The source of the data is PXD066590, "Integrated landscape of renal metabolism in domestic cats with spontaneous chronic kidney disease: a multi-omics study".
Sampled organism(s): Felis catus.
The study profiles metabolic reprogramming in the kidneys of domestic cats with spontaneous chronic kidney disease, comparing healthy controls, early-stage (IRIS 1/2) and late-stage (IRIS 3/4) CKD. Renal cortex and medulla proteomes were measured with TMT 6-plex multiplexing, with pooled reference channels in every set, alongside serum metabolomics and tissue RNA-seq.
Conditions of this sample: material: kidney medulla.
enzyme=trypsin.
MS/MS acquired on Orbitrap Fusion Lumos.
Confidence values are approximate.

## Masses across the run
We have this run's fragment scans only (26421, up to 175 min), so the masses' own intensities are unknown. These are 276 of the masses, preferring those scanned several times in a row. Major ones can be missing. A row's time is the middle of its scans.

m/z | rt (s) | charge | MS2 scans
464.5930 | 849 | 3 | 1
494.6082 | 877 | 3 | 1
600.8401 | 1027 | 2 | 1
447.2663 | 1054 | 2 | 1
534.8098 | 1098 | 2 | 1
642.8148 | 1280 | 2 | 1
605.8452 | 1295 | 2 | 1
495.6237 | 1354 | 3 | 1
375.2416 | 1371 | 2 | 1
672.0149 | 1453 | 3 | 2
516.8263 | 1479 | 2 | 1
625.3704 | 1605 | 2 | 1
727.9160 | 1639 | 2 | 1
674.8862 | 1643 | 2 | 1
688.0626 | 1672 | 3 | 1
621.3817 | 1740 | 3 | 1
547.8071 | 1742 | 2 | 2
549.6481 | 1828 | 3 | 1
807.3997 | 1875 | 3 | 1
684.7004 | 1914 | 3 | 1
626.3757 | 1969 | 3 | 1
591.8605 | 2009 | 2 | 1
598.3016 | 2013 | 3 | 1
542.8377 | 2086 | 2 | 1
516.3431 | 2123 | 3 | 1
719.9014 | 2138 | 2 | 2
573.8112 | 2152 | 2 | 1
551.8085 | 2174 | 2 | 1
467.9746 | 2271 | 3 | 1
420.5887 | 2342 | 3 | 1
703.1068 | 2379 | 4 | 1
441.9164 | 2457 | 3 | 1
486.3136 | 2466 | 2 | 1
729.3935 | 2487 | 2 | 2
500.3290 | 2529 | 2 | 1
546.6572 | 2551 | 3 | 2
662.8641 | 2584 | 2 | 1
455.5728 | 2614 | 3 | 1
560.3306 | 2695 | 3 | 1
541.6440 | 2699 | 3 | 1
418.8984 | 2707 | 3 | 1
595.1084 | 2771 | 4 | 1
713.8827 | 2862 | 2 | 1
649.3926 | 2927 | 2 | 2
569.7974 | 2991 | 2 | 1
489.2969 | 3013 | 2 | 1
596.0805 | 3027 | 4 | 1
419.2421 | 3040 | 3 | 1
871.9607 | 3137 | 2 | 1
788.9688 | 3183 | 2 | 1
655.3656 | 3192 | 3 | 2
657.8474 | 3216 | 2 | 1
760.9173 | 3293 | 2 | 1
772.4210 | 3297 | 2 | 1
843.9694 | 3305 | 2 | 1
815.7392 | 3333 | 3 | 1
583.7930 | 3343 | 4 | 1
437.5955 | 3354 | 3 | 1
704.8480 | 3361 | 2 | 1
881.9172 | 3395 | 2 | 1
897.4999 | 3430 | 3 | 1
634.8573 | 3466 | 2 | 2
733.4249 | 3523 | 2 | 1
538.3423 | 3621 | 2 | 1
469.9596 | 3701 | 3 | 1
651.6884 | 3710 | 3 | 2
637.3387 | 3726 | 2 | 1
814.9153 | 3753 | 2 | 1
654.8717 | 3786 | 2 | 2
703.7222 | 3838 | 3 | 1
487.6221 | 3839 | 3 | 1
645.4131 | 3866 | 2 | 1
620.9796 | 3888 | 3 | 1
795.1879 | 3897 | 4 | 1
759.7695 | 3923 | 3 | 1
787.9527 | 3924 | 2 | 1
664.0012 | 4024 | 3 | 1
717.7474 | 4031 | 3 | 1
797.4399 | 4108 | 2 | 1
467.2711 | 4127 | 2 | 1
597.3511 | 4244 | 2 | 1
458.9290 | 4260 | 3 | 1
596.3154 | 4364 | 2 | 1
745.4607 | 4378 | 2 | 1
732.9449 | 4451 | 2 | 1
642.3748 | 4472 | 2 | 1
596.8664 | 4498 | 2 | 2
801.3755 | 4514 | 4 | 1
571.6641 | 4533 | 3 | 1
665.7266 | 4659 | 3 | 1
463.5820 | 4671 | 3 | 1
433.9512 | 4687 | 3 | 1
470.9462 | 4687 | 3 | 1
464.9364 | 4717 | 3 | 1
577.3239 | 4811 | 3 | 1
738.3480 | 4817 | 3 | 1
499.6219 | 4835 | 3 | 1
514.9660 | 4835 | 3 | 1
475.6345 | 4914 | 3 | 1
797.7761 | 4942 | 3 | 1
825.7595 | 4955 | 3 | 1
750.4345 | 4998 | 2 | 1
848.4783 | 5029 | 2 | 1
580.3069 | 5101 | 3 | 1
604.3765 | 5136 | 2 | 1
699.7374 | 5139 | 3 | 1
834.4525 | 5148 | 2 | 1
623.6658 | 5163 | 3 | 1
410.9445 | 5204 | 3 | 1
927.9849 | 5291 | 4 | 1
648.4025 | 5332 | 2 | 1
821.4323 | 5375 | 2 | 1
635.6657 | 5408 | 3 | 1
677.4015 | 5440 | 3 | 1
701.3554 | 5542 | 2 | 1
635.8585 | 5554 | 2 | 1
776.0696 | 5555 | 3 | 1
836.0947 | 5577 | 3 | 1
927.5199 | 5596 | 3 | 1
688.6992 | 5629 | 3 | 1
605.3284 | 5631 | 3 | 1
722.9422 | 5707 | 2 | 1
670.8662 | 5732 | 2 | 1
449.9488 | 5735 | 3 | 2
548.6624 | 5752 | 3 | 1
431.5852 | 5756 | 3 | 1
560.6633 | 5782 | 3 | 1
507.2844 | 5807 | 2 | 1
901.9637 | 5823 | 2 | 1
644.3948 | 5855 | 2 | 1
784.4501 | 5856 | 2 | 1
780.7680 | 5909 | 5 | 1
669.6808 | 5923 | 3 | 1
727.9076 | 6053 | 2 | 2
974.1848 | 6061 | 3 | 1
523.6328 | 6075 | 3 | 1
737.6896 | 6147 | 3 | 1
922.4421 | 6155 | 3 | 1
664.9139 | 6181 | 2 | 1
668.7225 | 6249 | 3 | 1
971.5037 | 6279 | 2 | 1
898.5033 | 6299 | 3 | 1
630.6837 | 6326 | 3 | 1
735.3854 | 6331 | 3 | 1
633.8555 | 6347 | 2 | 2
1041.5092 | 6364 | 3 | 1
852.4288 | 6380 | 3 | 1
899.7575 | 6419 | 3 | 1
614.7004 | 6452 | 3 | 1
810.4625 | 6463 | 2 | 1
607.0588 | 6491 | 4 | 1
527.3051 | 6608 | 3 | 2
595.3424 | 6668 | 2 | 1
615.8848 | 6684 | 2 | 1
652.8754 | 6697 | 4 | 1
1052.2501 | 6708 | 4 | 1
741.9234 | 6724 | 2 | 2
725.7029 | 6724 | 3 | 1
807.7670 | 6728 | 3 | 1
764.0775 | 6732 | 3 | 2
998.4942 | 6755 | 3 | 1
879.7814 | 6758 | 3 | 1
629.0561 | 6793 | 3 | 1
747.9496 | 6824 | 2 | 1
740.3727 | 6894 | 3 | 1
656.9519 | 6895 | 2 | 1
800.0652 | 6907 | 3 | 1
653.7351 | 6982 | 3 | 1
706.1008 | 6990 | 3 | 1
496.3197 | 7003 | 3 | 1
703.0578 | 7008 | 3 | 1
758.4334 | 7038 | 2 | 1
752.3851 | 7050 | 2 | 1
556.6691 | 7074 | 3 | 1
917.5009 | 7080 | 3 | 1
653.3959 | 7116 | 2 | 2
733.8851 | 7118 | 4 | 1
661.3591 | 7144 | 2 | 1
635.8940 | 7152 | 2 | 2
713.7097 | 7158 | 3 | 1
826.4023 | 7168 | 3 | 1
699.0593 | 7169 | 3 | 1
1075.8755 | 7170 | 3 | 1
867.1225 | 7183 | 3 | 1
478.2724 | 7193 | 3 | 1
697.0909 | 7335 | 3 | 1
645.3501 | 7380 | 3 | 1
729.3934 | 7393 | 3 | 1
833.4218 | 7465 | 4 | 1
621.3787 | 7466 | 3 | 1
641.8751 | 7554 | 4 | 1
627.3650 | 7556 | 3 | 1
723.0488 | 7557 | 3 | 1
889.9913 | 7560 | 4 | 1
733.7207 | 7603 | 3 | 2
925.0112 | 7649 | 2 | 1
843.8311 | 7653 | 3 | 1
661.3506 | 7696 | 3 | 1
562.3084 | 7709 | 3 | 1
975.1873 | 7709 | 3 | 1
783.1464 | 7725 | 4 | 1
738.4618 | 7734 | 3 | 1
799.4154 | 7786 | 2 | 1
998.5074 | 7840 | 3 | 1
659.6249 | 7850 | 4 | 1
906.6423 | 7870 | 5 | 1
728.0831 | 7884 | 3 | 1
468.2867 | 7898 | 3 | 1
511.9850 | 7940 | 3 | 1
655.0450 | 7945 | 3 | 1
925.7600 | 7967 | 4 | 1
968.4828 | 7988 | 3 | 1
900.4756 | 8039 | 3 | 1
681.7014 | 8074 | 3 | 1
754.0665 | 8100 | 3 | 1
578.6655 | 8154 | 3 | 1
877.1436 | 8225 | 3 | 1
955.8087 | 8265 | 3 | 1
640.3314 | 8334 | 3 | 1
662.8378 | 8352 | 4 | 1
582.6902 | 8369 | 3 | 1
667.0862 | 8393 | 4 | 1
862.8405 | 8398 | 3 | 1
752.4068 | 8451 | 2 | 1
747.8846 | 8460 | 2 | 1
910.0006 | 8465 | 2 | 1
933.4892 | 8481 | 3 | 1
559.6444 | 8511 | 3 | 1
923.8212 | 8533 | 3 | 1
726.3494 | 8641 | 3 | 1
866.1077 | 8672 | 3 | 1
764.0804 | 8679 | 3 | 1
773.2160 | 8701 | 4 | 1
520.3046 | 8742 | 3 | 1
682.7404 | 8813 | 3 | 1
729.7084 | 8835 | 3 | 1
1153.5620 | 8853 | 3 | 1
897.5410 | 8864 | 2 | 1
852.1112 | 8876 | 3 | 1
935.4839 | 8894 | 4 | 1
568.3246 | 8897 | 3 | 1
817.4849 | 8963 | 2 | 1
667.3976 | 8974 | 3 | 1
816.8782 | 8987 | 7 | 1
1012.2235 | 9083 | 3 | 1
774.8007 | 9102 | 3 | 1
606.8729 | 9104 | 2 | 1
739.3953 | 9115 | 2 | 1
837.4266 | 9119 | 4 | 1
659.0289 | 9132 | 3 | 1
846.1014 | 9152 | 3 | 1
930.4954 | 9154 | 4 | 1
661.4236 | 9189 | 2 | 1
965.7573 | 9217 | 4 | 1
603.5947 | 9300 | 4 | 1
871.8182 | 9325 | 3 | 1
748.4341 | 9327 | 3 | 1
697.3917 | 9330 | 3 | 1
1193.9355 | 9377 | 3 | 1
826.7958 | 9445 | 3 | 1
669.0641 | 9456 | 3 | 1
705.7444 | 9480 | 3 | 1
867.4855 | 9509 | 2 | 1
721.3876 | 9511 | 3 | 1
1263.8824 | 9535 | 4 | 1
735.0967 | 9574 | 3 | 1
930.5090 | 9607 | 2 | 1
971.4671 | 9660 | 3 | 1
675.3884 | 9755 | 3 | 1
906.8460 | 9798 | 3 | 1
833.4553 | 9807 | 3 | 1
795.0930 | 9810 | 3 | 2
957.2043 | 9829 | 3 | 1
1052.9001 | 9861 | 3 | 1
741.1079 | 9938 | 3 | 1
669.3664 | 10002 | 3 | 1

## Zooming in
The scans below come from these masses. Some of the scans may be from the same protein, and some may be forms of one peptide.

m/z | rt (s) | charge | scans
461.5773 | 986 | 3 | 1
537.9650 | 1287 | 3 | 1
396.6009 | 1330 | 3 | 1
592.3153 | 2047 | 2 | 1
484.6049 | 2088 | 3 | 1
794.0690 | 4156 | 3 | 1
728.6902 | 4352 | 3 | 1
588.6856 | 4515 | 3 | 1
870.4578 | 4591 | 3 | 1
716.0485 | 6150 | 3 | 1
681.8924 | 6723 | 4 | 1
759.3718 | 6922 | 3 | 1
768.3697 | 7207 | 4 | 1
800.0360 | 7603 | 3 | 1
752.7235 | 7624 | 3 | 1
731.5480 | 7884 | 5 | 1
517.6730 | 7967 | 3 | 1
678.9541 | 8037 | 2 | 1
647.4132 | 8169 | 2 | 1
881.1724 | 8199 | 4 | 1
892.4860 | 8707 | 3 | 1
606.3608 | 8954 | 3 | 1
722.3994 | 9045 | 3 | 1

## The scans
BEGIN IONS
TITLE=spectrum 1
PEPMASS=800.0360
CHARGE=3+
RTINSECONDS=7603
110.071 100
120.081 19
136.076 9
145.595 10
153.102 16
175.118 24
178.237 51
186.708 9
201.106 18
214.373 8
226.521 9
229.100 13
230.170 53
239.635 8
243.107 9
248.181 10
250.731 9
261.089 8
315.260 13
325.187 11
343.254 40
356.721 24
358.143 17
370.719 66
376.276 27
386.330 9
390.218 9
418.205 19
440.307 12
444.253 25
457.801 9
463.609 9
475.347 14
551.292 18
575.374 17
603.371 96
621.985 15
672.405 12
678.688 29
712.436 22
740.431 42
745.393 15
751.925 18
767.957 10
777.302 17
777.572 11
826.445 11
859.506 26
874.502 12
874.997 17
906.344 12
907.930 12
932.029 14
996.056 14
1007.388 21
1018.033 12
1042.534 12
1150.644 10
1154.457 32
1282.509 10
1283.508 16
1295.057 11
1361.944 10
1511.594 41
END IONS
Ion assignments:
y1: 175.12
y3: 418.21
y6: 777.30
y7: 906.34
y8: 1007.39
y9: 1154.46
y10: 1283.51
y12: 1511.59
b1: 343.25
b2: 440.31
b3: 603.37
b4: 740.43
b4 2+: 370.72
b5 2+: 444.25
a1: 315.26
a3: 575.37
a4: 712.44
int. PM-CO: 201.11
int. PM: 229.10
int. ME: 261.09
int. PME: 358.14
immonium H: 110.07
immonium F: 120.08
immonium Y: 136.08
whole tag: 230.17
Rank 1: [TMT6plex]-IPYHFPMEFTEEDN[Deamidated]QDR
Assignment confidence: 0.98
Source protein: Clusterin (CLU, A0ABI7ZKA1)

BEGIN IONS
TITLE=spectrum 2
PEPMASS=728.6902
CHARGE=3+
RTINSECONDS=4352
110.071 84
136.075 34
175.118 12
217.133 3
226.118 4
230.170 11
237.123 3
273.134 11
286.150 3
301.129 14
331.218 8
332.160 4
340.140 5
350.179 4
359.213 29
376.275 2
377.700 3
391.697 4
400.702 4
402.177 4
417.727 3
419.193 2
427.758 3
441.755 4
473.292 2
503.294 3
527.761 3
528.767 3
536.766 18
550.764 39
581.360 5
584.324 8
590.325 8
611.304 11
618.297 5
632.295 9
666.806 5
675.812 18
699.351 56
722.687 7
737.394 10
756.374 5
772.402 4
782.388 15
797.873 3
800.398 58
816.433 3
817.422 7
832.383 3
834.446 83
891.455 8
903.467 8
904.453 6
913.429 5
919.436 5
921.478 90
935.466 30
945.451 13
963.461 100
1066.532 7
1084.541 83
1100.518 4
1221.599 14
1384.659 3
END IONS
Ion assignments:
y1: 175.12
y4: 503.29
y5: 590.33
y6: 737.39
y7: 834.45
y7 2+: 417.73
y8: 921.48
y9: 1084.54
y10: 1221.60
y10 2+: 611.30
y11: 1384.66
y15 2+: 913.43
b1: 359.21
b3: 584.32
b4: 699.35
b5: 800.40
b6: 963.46
b7: 1100.52
b7 2+: 550.76
b8 2+: 632.30
b9 2+: 675.81
b11 2+: 797.87
y2-NH3: 286.15
y7-H2O: 816.43
y7-NH3: 817.42
y8-H2O: 903.47
y8-NH3: 904.45
y9-H2O: 1066.53
b5-H2O: 782.39
b6-H2O: 945.45
b9-H2O 2+: 666.81
b12-H2O 2+: 832.38
a1: 331.22
a5: 772.40
a6: 935.47
precursor-H2O 3+: 722.69
int. PQ: 226.12
int. YH-CO: 273.13
int. YH: 301.13
int. SPF: 332.16
int. TYH: 402.18
int. SPFS: 419.19
immonium H: 110.07
immonium Y: 136.08
whole tag: 230.17
Rank 1: [TMT6plex]-EPQDTYHYSPFSSLQR
Assignment confidence: 0.99
Source protein: Clusterin (CLU, A0ABI7ZKA1)

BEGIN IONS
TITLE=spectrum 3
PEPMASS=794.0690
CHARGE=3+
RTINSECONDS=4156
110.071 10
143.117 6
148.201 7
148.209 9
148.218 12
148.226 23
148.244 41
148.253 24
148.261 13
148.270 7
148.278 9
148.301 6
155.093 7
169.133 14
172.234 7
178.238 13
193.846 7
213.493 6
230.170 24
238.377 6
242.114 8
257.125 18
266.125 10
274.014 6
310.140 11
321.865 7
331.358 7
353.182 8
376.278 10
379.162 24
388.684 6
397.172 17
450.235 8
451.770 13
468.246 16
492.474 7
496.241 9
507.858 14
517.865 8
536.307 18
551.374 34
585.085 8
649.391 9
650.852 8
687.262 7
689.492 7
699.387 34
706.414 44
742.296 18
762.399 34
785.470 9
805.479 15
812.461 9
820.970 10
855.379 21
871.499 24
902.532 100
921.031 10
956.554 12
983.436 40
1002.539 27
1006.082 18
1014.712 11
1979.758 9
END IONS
Ion assignments:
y1: 376.28
y2: 536.31
y3: 649.39
y4: 706.41
y5: 805.48
y6: 902.53
y6 2+: 451.77
y11 2+: 699.39
b2: 266.13
b7: 742.30
b8: 855.38
b9: 983.44
int. PPD: 310.14
int. PPDS: 397.17
int. PPDSV: 496.24
immonium H: 110.07
whole tag: 230.17
Rank 1: HQASSC[Carbamidomethyl]ALQPPDSVPVGLC[Carbamidomethyl]K[TMT6plex]
Assignment confidence: 0.99
Source protein: Cystatin fetuin-B-type domain-containing protein (FETUB, A0ABI7ZI23)

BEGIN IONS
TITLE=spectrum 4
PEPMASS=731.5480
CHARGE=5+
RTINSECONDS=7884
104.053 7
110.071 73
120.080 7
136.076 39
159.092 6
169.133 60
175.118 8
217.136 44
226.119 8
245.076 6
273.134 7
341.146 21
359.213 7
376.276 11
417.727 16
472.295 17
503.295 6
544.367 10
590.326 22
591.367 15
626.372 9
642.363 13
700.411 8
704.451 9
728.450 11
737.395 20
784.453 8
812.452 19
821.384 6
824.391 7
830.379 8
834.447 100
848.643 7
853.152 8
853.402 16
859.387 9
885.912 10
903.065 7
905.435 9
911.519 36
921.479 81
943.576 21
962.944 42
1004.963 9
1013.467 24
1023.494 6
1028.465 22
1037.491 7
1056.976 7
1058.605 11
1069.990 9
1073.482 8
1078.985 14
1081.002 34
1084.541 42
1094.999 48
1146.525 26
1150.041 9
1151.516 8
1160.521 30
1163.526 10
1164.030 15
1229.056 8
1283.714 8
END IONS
Against scan 2, this peptide measures about 1469.65 Da heavier. Shared peaks include that scan's y1, y4, y5, y6, y7, y7 2+, y8 and y9.
Ion assignments:
y1: 175.12
y4: 503.30
y5: 590.33
y6: 737.40
y7: 834.45
y7 2+: 417.73
y8: 921.48
y9: 1084.54
a2: 217.14
int. PQ: 226.12
int. DE: 245.08
int. PQD: 341.15
immonium M: 104.05
immonium H: 110.07
immonium F: 120.08
immonium Y: 136.08
Rank 1: IMDELFQDRFFTREPQDTYHYSPFSSLQR
Assignment confidence: 0.90
Source protein: Clusterin (CLU, A0ABI7ZKA1)

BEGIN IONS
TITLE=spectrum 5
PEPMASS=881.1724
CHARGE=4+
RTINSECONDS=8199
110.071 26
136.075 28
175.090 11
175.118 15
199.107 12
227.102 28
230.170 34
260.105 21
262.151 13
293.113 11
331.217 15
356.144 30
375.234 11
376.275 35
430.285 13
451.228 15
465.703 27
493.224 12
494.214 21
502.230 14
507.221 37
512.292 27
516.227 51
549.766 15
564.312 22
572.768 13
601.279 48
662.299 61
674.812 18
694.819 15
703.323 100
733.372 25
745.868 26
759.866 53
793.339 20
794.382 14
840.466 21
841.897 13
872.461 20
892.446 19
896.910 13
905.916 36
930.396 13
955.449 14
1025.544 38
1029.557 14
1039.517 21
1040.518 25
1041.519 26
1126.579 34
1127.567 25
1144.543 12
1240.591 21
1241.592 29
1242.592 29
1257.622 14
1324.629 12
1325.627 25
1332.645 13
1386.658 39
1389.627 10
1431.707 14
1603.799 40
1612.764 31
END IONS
Ion assignments:
y1: 175.12
y2: 262.15
y3: 375.23
y4: 512.29
y7: 840.47
y9: 1025.54
y11: 1257.62
y14: 1612.76
b4: 662.30
b5: 793.34
b6: 930.40
b6 2+: 465.70
b7 2+: 516.23
b8 2+: 572.77
b9 2+: 601.28
b10 2+: 674.81
b11 2+: 703.32
b12 2+: 759.87
b14 2+: 905.92
b15 2+: 955.45
b7-H2O 2+: 507.22
b14-H2O 2+: 896.91
int. PE-CO: 199.11
int. PE: 227.10
int. YE: 293.11
int. PEE: 356.14
immonium H: 110.07
immonium Y: 136.08
whole tag: 230.17
Rank 1: [TMT6plex]-MGEDMHTIGFGIYEVPEEMTGQTNIHLSR
Assignment confidence: 0.99
Source protein: Calpain-2 catalytic subunit (CAPN2, A0ABI7WJN4)

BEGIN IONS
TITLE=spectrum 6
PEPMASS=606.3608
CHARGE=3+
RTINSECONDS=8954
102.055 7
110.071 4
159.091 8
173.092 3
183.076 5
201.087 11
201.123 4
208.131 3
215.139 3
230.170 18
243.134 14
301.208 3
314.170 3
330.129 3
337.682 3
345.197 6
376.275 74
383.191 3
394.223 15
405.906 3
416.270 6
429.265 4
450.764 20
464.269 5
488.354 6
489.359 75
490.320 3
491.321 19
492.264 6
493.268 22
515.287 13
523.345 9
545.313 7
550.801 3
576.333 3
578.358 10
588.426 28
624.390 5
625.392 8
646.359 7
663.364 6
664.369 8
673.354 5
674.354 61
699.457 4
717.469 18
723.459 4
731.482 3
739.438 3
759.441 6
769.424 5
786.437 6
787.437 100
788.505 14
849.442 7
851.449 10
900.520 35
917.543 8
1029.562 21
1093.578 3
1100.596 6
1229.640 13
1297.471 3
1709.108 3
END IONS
Ion assignments:
y1: 376.28
y2: 489.36
y3: 588.43
y4: 717.47
y5: 788.51
y6: 917.54
b2: 416.27
b3: 545.31
b4: 674.35
b5: 787.44
b6: 900.52
b7: 1029.56
b8: 1100.60
b9: 1229.64
y4-H2O: 699.46
y6-NH3 2+: 450.76
b5-H2O: 769.42
a4: 646.36
a5: 759.44
int. EA-CO: 173.09
int. EA-H2O: 183.08
int. EA: 201.09
int. EL-CO: 215.14
int. EL: 243.13
int. LEA: 314.17
int. EAE: 330.13
immonium E: 102.06
whole tag: 230.17
Rank 1: [TMT6plex]-SVEELLEAEVLK[TMT6plex]
Assignment confidence: 0.99
Source protein: Ribosome receptor lysine/proline rich domain-containing protein (KTN1, A0ABI7YP03)
Probable co-eluting peptide: [TMT6plex]-AQFSWIEVTFK[TMT6plex], charge 3, m/z 605.35; its peaks: b2 429.27, y2 523.35, b3 576.33, y3 624.39, b4 663.36, y4 723.46, b5 849.44

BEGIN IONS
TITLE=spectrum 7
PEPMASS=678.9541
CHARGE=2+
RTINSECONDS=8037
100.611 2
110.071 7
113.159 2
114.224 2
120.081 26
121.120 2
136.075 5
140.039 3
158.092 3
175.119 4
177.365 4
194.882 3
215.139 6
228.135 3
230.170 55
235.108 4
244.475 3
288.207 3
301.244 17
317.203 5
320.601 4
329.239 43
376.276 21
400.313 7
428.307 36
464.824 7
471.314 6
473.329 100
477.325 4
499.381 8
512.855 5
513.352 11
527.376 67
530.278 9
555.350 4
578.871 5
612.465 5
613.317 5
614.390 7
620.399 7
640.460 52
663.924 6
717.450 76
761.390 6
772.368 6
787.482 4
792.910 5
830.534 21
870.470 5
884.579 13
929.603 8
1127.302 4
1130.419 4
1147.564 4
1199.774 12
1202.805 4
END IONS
Ion assignments:
y1: 376.28
y2: 473.33
y3: 620.40
y4: 717.45
y5: 830.53
y6: 929.60
b1: 329.24
b2: 428.31
b3: 527.38
b4: 640.46
b6: 884.58
a1: 301.24
a2: 400.31
a3: 499.38
a4: 612.47
immonium F: 120.08
whole tag: 230.17
Rank 1: [TMT6plex]-VVVLPFPK[TMT6plex]
Assignment confidence: 0.99
Source protein: Cystatin fetuin-B-type domain-containing protein (FETUB, A0ABI7ZI23)

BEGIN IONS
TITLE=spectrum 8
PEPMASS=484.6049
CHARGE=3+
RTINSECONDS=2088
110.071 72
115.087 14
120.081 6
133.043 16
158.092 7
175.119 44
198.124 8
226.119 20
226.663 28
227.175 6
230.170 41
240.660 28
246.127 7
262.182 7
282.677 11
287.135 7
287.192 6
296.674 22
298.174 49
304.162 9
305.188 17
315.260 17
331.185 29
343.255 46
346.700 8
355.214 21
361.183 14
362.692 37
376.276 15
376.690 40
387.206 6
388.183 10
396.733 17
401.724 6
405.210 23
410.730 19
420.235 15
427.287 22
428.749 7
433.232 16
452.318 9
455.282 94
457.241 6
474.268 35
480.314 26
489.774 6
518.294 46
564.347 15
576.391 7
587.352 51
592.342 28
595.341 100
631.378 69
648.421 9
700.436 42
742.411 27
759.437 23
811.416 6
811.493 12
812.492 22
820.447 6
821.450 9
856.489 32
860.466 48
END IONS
Ion assignments:
y1: 175.12
y2: 304.16
y3: 361.18
y4: 474.27
y5: 587.35
y6: 700.44
y7: 860.47
b1: 287.19
b3: 455.28
b4: 592.34
b4 2+: 296.67
b5 2+: 376.69
b6 2+: 433.23
b7 2+: 489.77
y1-NH3: 158.09
y2-NH3: 287.14
y4-NH3: 457.24
a3: 427.29
a4: 564.35
int. C[Carbamidomethyl]LL: 387.21
immonium H: 110.07
immonium C(cam): 133.04
whole tag: 230.17
Rank 1: [TMT6plex]-GPAHC[Carbamidomethyl]LLLGER
Assignment confidence: 0.99
Source protein: Nicotinate-nucleotide pyrophosphorylase [carboxylating] (QPRT, A0ABI8AAB2)
Probable co-eluting peptide: [TMT6plex]-IHDPQLLTER, charge 3, m/z 484.28; its peaks: y3 405.21, b2 480.31, y4 518.29, b3 595.34, y5 631.38, y6 759.44, b5 820.45, y7 856.49

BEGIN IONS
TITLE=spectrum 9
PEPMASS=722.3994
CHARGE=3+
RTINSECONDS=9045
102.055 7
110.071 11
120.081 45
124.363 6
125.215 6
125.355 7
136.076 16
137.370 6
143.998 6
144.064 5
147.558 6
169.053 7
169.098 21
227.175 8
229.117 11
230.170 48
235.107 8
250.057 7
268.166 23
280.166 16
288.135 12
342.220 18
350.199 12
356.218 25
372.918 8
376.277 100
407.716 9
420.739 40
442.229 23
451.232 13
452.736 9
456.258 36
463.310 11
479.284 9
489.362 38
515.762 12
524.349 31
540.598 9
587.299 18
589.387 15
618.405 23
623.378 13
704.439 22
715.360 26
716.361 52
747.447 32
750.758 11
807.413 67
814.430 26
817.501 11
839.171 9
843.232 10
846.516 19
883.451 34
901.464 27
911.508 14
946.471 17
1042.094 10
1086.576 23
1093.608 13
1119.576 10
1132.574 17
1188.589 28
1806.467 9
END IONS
Ion assignments:
y1: 376.28
y2: 489.36
y3: 618.41
y4: 747.45
y5: 846.52
b3: 587.30
b4: 715.36
b5: 814.43
b6: 901.46
b8: 1119.58
b6-H2O: 883.45
b9-H2O: 1188.59
immonium E: 102.06
immonium F: 120.08
whole tag: 230.17
Rank 1: [TMT6plex]-QNDQVSFASLVEELK[TMT6plex]
Assignment confidence: 0.99
Source protein: Ribosome receptor lysine/proline rich domain-containing protein (KTN1, A0ABI7YP03)

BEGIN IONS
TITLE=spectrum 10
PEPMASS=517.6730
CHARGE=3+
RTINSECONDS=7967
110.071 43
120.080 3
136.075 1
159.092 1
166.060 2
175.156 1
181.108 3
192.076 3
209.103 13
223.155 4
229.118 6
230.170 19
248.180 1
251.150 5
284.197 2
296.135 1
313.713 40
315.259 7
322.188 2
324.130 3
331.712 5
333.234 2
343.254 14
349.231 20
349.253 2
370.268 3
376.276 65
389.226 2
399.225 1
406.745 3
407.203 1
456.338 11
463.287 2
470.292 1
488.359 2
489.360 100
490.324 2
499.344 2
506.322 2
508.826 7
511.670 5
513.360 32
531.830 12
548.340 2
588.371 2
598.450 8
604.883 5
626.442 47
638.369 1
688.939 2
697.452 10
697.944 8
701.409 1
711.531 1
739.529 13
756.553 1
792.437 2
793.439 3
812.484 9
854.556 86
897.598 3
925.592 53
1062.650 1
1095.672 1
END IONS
Ion assignments:
y1: 376.28
y2: 489.36
y3 2+: 313.71
y4: 697.45
y4 2+: 349.23
y5: 812.48
y5 2+: 406.75
y6 2+: 463.29
y8: 1095.67
y8 2+: 548.34
y9 2+: 604.88
b1: 343.25
b2: 456.34
b3: 513.36
b4: 626.44
b5: 739.53
b6: 854.56
b7: 925.59
b8: 1062.65
b8 2+: 531.83
b9 2+: 588.37
a1: 315.26
a4: 598.45
a5: 711.53
a7: 897.60
precursor-H2O 3+: 511.67
int. AH-CO: 181.11
int. AH: 209.10
int. HL-CO: 223.16
int. LD: 229.12
int. HL: 251.15
int. LGL: 284.20
int. AHL: 322.19
int. DAH: 324.13
int. GLLD: 399.23
immonium H: 110.07
whole tag: 230.17
Rank 1: [TMT6plex]-ILGLLDAHLK[TMT6plex]
Assignment confidence: 0.99
Source protein: Elongation factor 1-gamma (A0ABI8ARM0)

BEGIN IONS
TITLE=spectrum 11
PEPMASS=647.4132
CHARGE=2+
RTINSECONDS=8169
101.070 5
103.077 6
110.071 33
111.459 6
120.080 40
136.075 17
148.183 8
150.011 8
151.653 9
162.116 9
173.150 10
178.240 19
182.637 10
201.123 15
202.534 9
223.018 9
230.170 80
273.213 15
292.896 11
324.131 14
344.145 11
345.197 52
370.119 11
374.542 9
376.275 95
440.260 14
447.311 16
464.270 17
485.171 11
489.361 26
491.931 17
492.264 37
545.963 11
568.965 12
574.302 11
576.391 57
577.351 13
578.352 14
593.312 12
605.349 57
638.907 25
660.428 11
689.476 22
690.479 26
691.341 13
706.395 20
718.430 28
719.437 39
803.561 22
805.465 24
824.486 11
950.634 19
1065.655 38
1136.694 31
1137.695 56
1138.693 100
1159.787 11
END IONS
Ion assignments:
y1: 376.28
y2: 489.36
y3: 576.39
y4: 689.48
b1: 345.20
b2: 492.26
b3: 605.35
b4: 718.43
b5: 805.47
a2: 464.27
a3: 577.35
immonium F: 120.08
whole tag: 230.17
Rank 1: [TMT6plex]-DFLLSLK[TMT6plex]
Assignment confidence: 0.99
Source protein: Ribosome receptor lysine/proline rich domain-containing protein (KTN1, A0ABI7YP03)

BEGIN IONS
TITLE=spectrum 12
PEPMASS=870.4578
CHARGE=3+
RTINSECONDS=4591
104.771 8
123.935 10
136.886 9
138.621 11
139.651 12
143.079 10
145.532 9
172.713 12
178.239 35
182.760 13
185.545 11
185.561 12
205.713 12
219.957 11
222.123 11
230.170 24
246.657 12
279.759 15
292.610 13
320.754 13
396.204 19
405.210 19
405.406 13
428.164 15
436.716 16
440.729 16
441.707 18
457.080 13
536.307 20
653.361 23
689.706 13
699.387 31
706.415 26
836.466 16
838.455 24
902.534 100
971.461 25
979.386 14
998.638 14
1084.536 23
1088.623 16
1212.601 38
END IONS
Compared with scan 3, this peptide measures about 229.17 Da heavier. Recurring here: that scan's y2, y4, y6 and y11 2+. Shifted by that mass: that scan's b7 to 971.46, b8 to 1084.54, b9 to 1212.60.
Ion assignments:
y2: 536.31
y4: 706.42
y6: 902.53
y8: 1088.62
y11 2+: 699.39
b4: 653.36
b7: 971.46
b8: 1084.54
b9: 1212.60
b6-H2O 2+: 441.71
whole tag: 230.17
Rank 1: [TMT6plex]-HQASSC[Carbamidomethyl]ALQPPDSVPVGLC[Carbamidomethyl]K[TMT6plex]
Assignment confidence: 0.90
Source protein: Cystatin fetuin-B-type domain-containing protein (FETUB, A0ABI7ZI23)

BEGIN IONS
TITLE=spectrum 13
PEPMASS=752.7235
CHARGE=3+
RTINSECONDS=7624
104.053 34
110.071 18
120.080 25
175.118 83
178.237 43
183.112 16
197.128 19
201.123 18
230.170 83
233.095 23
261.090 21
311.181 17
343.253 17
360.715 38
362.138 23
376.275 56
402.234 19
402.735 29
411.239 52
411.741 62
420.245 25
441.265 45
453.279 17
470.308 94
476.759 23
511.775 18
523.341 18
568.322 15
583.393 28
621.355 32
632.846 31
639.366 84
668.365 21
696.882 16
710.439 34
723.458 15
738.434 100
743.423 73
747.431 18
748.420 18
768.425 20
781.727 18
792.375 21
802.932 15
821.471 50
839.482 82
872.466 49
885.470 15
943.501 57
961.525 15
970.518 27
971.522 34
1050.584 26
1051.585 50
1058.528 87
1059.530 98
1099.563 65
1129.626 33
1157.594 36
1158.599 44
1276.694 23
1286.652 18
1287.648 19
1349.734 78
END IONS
Ion assignments:
y1: 175.12
y4: 470.31
y5: 583.39
y6: 743.42
y7: 872.47
y8: 943.50
y9: 1058.53
y10: 1157.59
b3: 441.27
b5: 639.37
b6: 738.43
b7: 839.48
b8: 970.52
b9: 1099.56
y4-NH3: 453.28
b5-H2O: 621.36
b7-H2O: 821.47
a6: 710.44
int. TV-H2O: 183.11
int. PV: 197.13
int. TV: 201.12
int. TM: 233.10
int. ME: 261.09
int. TME: 362.14
immonium M: 104.05
whole tag: 230.17
y9 M+1: 1059.53
y10 M+1: 1158.60
Rank 1: [TMT6plex]-GPGPTVTMEVDAEC[Carbamidomethyl]LPVVR
Assignment confidence: 0.99
Source protein: Galectin-3-binding protein (LGALS3BP, A0ABI7Y9R3)

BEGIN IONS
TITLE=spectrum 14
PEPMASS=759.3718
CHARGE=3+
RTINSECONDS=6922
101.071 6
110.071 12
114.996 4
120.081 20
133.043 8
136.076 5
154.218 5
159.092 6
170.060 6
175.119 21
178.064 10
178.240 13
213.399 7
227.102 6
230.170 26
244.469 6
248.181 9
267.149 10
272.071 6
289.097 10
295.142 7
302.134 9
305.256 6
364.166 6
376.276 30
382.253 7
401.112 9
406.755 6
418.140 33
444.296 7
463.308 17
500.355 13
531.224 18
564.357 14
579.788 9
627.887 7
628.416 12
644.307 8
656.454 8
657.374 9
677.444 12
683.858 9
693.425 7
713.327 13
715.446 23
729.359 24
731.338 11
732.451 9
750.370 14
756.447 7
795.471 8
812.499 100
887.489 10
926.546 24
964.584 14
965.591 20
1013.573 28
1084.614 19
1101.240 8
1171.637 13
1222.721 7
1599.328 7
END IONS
Ion assignments:
y1: 175.12
y4: 500.36
y5: 628.42
y6: 715.45
y7: 812.50
y7 2+: 406.76
y8: 926.55
y9: 1013.57
y10: 1084.61
y11: 1171.64
b2: 289.10
b3: 418.14
b4: 531.22
b5: 644.31
b6: 731.34
y7-NH3: 795.47
b2-NH3: 272.07
b3-NH3: 401.11
b6-H2O: 713.33
a1: 133.04
int. SVD: 302.13
immonium Q: 101.07
Rank 1: C[Carbamidomethyl]QEILSVDC[Carbamidomethyl]SASNPSQVLLR
Assignment confidence: 0.99
Source protein: Clusterin (CLU, A0ABI7ZKA1)

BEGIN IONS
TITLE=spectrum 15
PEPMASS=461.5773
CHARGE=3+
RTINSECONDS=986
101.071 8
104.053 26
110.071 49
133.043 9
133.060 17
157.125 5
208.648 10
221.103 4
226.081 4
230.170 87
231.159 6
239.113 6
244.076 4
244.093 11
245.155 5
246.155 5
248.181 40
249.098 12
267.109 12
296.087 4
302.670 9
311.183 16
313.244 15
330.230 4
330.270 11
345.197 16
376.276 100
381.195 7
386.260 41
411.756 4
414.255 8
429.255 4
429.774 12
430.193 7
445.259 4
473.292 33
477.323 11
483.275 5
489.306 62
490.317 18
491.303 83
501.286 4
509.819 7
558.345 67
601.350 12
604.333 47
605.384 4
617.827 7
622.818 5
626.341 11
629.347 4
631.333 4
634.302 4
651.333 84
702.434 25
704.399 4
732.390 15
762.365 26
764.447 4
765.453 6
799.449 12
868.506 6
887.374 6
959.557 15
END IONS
Ion assignments:
y1: 376.28
y2: 491.30
y2 2+: 246.16
y3: 651.33
y6 2+: 626.34
b2: 489.31
b2 2+: 245.16
b3: 604.33
b3 2+: 302.67
b4: 732.39
y2-H2O: 473.29
y3-NH3: 634.30
y4-NH3: 762.37
y4-H2O 2+: 381.20
y6-NH3 2+: 617.83
a4: 704.40
int. DQ: 244.09
int. K[TMT6plex]DQ: 601.35
immonium Q: 101.07
immonium M: 104.05
immonium C(cam): 133.04
whole tag: 230.17
Rank 1: MK[TMT6plex]DQC[Carbamidomethyl]DK[TMT6plex]
Assignment confidence: 0.98
Source protein: Clusterin (CLU, A0ABI7ZKA1)

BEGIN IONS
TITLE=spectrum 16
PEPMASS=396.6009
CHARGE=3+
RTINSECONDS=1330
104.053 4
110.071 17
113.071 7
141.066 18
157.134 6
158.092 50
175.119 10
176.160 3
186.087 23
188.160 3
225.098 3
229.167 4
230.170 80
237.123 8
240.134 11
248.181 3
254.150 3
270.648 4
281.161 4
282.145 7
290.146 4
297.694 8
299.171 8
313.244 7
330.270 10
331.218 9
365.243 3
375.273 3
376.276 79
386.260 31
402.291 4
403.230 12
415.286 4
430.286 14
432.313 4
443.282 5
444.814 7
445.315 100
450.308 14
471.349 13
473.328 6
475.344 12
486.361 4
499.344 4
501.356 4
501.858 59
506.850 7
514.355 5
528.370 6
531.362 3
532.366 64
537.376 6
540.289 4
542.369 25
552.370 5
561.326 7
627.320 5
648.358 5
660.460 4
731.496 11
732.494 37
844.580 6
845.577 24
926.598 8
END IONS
Ion assignments:
y1: 376.28
y2: 475.34
y3: 532.37
y4 2+: 445.32
y5 2+: 501.86
y6 2+: 537.38
b2: 186.09
b3: 299.17
y3-H2O: 514.36
b3-H2O: 281.16
b3-NH3: 282.15
a2: 158.09
int. K[TMT6plex]G: 415.29
int. LK[TMT6plex]: 471.35
int. LK[TMT6plex]G: 528.37
whole tag: 230.17
Rank 1: NALK[TMT6plex]GVK[TMT6plex]
Assignment confidence: 0.99
Source protein: Clusterin (CLU, A0ABI7ZKA1)

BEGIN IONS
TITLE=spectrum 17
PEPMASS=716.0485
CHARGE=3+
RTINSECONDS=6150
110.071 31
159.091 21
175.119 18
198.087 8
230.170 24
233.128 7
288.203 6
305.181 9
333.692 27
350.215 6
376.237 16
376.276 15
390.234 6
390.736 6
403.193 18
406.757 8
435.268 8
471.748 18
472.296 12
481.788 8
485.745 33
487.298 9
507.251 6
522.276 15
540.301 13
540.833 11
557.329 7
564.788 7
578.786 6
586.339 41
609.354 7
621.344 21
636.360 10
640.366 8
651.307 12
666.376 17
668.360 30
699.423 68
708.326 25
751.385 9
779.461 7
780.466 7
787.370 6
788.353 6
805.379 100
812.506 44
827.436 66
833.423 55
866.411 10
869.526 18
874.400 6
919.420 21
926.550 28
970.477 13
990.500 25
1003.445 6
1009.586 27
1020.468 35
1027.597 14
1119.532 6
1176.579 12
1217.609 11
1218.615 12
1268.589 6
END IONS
Ion assignments:
y1: 175.12
y5: 507.25
y7: 651.31
y8: 708.33
y9: 805.38
y9 2+: 403.19
y10: 919.42
y11: 1020.47
y12: 1119.53
b3: 586.34
b4: 699.42
b5: 812.51
b6: 869.53
b7: 926.55
b8: 1027.60
y9-H2O: 787.37
y9-NH3: 788.35
y11-NH3: 1003.45
b8-H2O: 1009.59
whole tag: 230.17
Rank 1: [TMT6plex]-NLELLGGTVTNPGGSGTSSR
Assignment confidence: 0.99
Source protein: Syntaxin binding protein 2 (STXBP2, A0ABI8ABW8)

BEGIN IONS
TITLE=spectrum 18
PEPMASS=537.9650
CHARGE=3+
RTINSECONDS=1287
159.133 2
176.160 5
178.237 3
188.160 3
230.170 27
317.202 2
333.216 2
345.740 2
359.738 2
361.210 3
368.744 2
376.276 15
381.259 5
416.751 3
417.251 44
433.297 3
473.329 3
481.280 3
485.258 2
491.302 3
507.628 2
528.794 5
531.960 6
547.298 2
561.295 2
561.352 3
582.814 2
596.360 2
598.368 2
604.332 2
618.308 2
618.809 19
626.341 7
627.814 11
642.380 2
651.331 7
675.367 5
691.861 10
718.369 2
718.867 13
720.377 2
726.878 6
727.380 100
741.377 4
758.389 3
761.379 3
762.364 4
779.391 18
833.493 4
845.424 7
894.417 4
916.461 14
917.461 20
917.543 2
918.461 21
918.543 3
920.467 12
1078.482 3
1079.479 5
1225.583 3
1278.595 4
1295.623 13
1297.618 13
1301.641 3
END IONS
Relative to scan 15, the neutral mass is about 229.16 Da heavier. Recurring here: scan 15's y1, y2, y3 and y6 2+. Shifted by that mass, divided by the ion's charge: that scan's b2 2+ to 359.74, b3 to 833.49, b3 2+ to 417.25.
Ion assignments:
y1: 376.28
y2: 491.30
y3: 651.33
y4: 779.39
y5: 894.42
y6 2+: 626.34
b1: 361.21
b2 2+: 359.74
b3: 833.49
b3 2+: 417.25
b4 2+: 481.28
b5 2+: 561.30
b6 2+: 618.81
y4-H2O: 761.38
y4-NH3: 762.36
a1: 333.22
precursor-H2O 3+: 531.96
whole tag: 230.17
Rank 1: [TMT6plex]-MK[TMT6plex]DQC[Carbamidomethyl]DK[TMT6plex]
Assignment confidence: 0.99
Source protein: Clusterin (CLU, A0ABI7ZKA1)

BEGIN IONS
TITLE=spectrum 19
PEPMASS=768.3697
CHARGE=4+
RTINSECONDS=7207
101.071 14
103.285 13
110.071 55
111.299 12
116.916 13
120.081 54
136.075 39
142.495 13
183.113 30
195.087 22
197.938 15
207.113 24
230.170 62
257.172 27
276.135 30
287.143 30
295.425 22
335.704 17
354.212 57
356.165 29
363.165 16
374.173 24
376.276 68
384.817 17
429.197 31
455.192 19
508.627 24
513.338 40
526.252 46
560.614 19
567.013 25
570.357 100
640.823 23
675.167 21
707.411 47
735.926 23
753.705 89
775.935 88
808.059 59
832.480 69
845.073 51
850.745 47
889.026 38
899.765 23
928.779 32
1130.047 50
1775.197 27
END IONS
Ion assignments:
y1: 376.28
y2: 513.34
y2 2+: 257.17
y3: 570.36
y4: 707.41
y4 2+: 354.21
y17 2+: 1130.05
y17 3+: 753.71
y18 3+: 808.06
y19 3+: 850.75
y20 3+: 899.77
y21 3+: 928.78
b2: 287.14
b3: 374.17
b3-H2O: 356.17
int. HG: 195.09
int. FQ: 276.14
int. SFQ: 363.17
immonium Q: 101.07
immonium H: 110.07
immonium F: 120.08
immonium Y: 136.08
whole tag: 230.17
Rank 1: [Acetyl]-MLSFQYPDVYRDETAVQDYHGHK[TMT6plex]
Assignment confidence: 0.90
Source protein: Prolyl endopeptidase (PREP, A0ABI7VVV1)

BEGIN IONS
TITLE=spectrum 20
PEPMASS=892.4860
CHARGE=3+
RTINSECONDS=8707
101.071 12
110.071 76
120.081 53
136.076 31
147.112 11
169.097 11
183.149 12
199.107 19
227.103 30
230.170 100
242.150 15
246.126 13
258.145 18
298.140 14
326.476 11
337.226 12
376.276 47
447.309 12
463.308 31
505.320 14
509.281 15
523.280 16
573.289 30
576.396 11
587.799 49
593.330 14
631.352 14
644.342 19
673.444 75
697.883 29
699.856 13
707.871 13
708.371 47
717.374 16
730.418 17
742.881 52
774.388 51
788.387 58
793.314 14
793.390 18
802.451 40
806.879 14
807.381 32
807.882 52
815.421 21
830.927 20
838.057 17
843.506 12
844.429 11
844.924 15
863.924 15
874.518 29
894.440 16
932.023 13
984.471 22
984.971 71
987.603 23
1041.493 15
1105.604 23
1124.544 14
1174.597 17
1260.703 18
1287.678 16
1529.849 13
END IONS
Ion assignments:
y1: 376.28
y2: 463.31
y3: 576.40
y4: 673.44
y4 2+: 337.23
y6: 874.52
y7: 987.60
b4: 717.37
b7 2+: 523.28
b8: 1174.60
b8 2+: 587.80
b9: 1287.68
b9 2+: 644.34
b10 2+: 708.37
b11 2+: 788.39
b12 2+: 844.92
b10-NH3 2+: 699.86
immonium Q: 101.07
whole tag: 230.17
Rank 1: [TMT6plex]-RESDLSQEIQC[Carbamidomethyl]IISNPLSK[TMT6plex]
Assignment confidence: 0.99
Source protein: Ig-like domain-containing protein (IGSF3, A0ABI8A3X5)

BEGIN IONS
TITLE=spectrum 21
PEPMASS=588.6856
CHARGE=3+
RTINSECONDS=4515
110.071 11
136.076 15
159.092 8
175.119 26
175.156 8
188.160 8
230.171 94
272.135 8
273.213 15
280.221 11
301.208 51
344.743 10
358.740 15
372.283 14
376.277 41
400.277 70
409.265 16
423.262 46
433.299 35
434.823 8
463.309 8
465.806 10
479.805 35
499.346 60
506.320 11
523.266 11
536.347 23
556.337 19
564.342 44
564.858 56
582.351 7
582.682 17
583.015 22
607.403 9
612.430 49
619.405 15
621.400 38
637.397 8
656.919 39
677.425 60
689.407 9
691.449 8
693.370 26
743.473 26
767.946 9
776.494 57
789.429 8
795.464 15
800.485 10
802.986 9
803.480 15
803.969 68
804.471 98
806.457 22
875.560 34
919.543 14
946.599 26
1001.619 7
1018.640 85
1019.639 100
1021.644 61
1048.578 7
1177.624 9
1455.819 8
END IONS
Ion assignments:
y1: 175.12
y4: 523.27
y6: 693.37
y7: 806.46
y8: 919.54
y9: 1048.58
y10: 1177.62
b2 2+: 358.74
b3 2+: 423.26
b4 2+: 479.81
b5 2+: 536.35
b6 2+: 564.86
b7 2+: 621.40
b8 2+: 656.92
b10 2+: 795.46
y2-NH3: 272.14
y7-NH3: 789.43
precursor-H2O 3+: 582.68
precursor-NH3 3+: 583.02
immonium Y: 136.08
whole tag: 230.17
Rank 1: [TMT6plex]-K[TMT6plex]EELIGIAYNR
Assignment confidence: 0.99
Source protein: PH domain-containing protein (FERMT2, A0ABI7WSM4)

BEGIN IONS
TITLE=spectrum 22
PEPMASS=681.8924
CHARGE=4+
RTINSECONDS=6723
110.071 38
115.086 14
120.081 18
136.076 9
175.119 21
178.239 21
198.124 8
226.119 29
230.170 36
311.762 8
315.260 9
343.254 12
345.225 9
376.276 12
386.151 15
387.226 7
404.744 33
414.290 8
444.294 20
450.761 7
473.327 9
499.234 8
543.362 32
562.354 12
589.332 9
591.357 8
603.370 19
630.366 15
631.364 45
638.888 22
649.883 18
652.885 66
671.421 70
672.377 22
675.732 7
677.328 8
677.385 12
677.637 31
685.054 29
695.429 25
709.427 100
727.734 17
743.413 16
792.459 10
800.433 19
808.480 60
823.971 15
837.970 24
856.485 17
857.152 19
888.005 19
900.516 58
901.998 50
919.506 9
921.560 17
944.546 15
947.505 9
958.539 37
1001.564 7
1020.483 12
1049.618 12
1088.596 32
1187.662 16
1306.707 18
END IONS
Ion assignments:
y1: 175.12
y3: 345.23
y4: 444.29
y5: 543.36
y6: 671.42
y7: 808.48
y7 2+: 404.74
y8: 921.56
y9: 1049.62
y11: 1306.71
b2: 414.29
b4: 672.38
b5: 743.41
b6: 800.43
b7: 947.51
b8 2+: 652.89
b9 2+: 709.43
b11 2+: 837.97
b12 2+: 902.00
b13 2+: 958.54
b14 3+: 685.05
b15 3+: 727.73
a7: 919.51
precursor-NH3 4+: 677.39
int. PC[Carbamidomethyl]Q: 386.15
int. LPC[Carbamidomethyl]Q: 499.23
int. GFK[TMT6plex]: 562.35
immonium H: 110.07
immonium F: 120.08
whole tag: 230.17
precursor-NH3 4+ M+1: 677.64
Rank 1: [TMT6plex]-ALEEAGFK[TMT6plex]LPC[Carbamidomethyl]QLHQVVVAR isolated at M+1
Assignment confidence: 0.98
Source protein: Calpain-2 catalytic subunit (CAPN2, A0ABI7WJN4)

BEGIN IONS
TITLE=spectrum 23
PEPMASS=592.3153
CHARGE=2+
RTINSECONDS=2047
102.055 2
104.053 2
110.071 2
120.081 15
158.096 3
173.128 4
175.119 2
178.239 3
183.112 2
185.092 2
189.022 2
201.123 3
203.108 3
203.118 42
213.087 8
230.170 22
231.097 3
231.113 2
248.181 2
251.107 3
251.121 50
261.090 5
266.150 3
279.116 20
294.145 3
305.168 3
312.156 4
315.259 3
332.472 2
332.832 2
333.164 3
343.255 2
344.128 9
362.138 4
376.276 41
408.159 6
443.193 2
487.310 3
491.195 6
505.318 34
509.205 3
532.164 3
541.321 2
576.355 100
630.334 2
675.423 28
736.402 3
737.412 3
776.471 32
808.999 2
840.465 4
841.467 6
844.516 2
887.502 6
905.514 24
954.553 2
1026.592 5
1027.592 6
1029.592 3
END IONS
Ion assignments:
y1: 376.28
y2: 505.32
y3: 576.36
y4: 675.42
y5: 776.47
y6: 905.51
b2: 279.12
b3: 408.16
b4: 509.21
y2-H2O: 487.31
y6-H2O: 887.50
b4-H2O: 491.20
a2: 251.12
int. TV-CO: 173.13
int. TV-H2O: 183.11
int. TV: 201.12
int. ET-H2O: 213.09
int. ET: 231.10
int. ME: 261.09
int. MET-H2O: 344.13
int. MET: 362.14
immonium E: 102.06
immonium M: 104.05
immonium F: 120.08
whole tag: 230.17
Rank 1: FMETVAEK[TMT6plex]
Assignment confidence: 0.99
Source protein: Clusterin (CLU, A0ABI7ZKA1)

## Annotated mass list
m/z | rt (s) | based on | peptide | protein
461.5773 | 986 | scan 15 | MK[TMT6plex]DQC[Carbamidomethyl]DK[TMT6plex] | CLU
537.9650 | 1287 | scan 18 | [TMT6plex]-MK[TMT6plex]DQC[Carbamidomethyl]DK[TMT6plex] | CLU
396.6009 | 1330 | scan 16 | NALK[TMT6plex]GVK[TMT6plex] | CLU
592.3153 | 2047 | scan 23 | FMETVAEK[TMT6plex] | CLU
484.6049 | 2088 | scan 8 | [TMT6plex]-GPAHC[Carbamidomethyl]LLLGER | QPRT
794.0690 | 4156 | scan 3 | HQASSC[Carbamidomethyl]ALQPPDSVPVGLC[Carbamidomethyl]K[TMT6plex] | FETUB
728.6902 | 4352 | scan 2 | [TMT6plex]-EPQDTYHYSPFSSLQR | CLU
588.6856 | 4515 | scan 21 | [TMT6plex]-K[TMT6plex]EELIGIAYNR | FERMT2
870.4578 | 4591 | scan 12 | [TMT6plex]-HQASSC[Carbamidomethyl]ALQPPDSVPVGLC[Carbamidomethyl]K[TMT6plex] | FETUB
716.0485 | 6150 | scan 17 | [TMT6plex]-NLELLGGTVTNPGGSGTSSR | STXBP2
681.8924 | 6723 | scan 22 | [TMT6plex]-ALEEAGFK[TMT6plex]LPC[Carbamidomethyl]QLHQVVVAR isolated at M+1 | CAPN2
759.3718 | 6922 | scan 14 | C[Carbamidomethyl]QEILSVDC[Carbamidomethyl]SASNPSQVLLR | CLU
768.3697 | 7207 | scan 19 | [Acetyl]-MLSFQYPDVYRDETAVQDYHGHK[TMT6plex] | PREP
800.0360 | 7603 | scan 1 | [TMT6plex]-IPYHFPMEFTEEDN[Deamidated]QDR | CLU
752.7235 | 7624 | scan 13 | [TMT6plex]-GPGPTVTMEVDAEC[Carbamidomethyl]LPVVR | LGALS3BP
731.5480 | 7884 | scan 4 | IMDELFQDRFFTREPQDTYHYSPFSSLQR | CLU
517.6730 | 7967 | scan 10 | [TMT6plex]-ILGLLDAHLK[TMT6plex] | Elongation factor 1-gamma (A0ABI8ARM0)
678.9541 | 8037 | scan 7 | [TMT6plex]-VVVLPFPK[TMT6plex] | FETUB
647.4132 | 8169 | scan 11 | [TMT6plex]-DFLLSLK[TMT6plex] | KTN1
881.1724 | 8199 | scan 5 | [TMT6plex]-MGEDMHTIGFGIYEVPEEMTGQTNIHLSR | CAPN2
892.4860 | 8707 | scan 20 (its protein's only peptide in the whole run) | [TMT6plex]-RESDLSQEIQC[Carbamidomethyl]IISNPLSK[TMT6plex] | IGSF3 (rests on one peptide)
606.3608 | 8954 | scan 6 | [TMT6plex]-SVEELLEAEVLK[TMT6plex] | KTN1
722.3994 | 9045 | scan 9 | [TMT6plex]-QNDQVSFASLVEELK[TMT6plex] | KTN1

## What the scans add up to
- Scans 1, 2, 4, 14, 15, 16, 18 and 23: 7 peptides of Clusterin (CLU, A0ABI7ZKA1). These scans cover residues 58-64, 196-224, 275-291, 307-333 and 439-446 of its 458 residues.
- Scans 3, 7 and 12: 2 peptides of Cystatin fetuin-B-type domain-containing protein (FETUB, A0ABI7ZI23). These scans cover residues 257-276 and 394-401 of its 423 residues.
- Scans 5 and 22: 2 peptides of Calpain-2 catalytic subunit (CAPN2, A0ABI7WJN4). These scans cover residues 422-450 and 630-649 of its 804 residues.
- Scans 6, 9 and 11: 3 peptides of Ribosome receptor lysine/proline rich domain-containing protein (KTN1, A0ABI7YP03). These scans cover residues 286-292, 763-777 and 789-800 of its 1330 residues.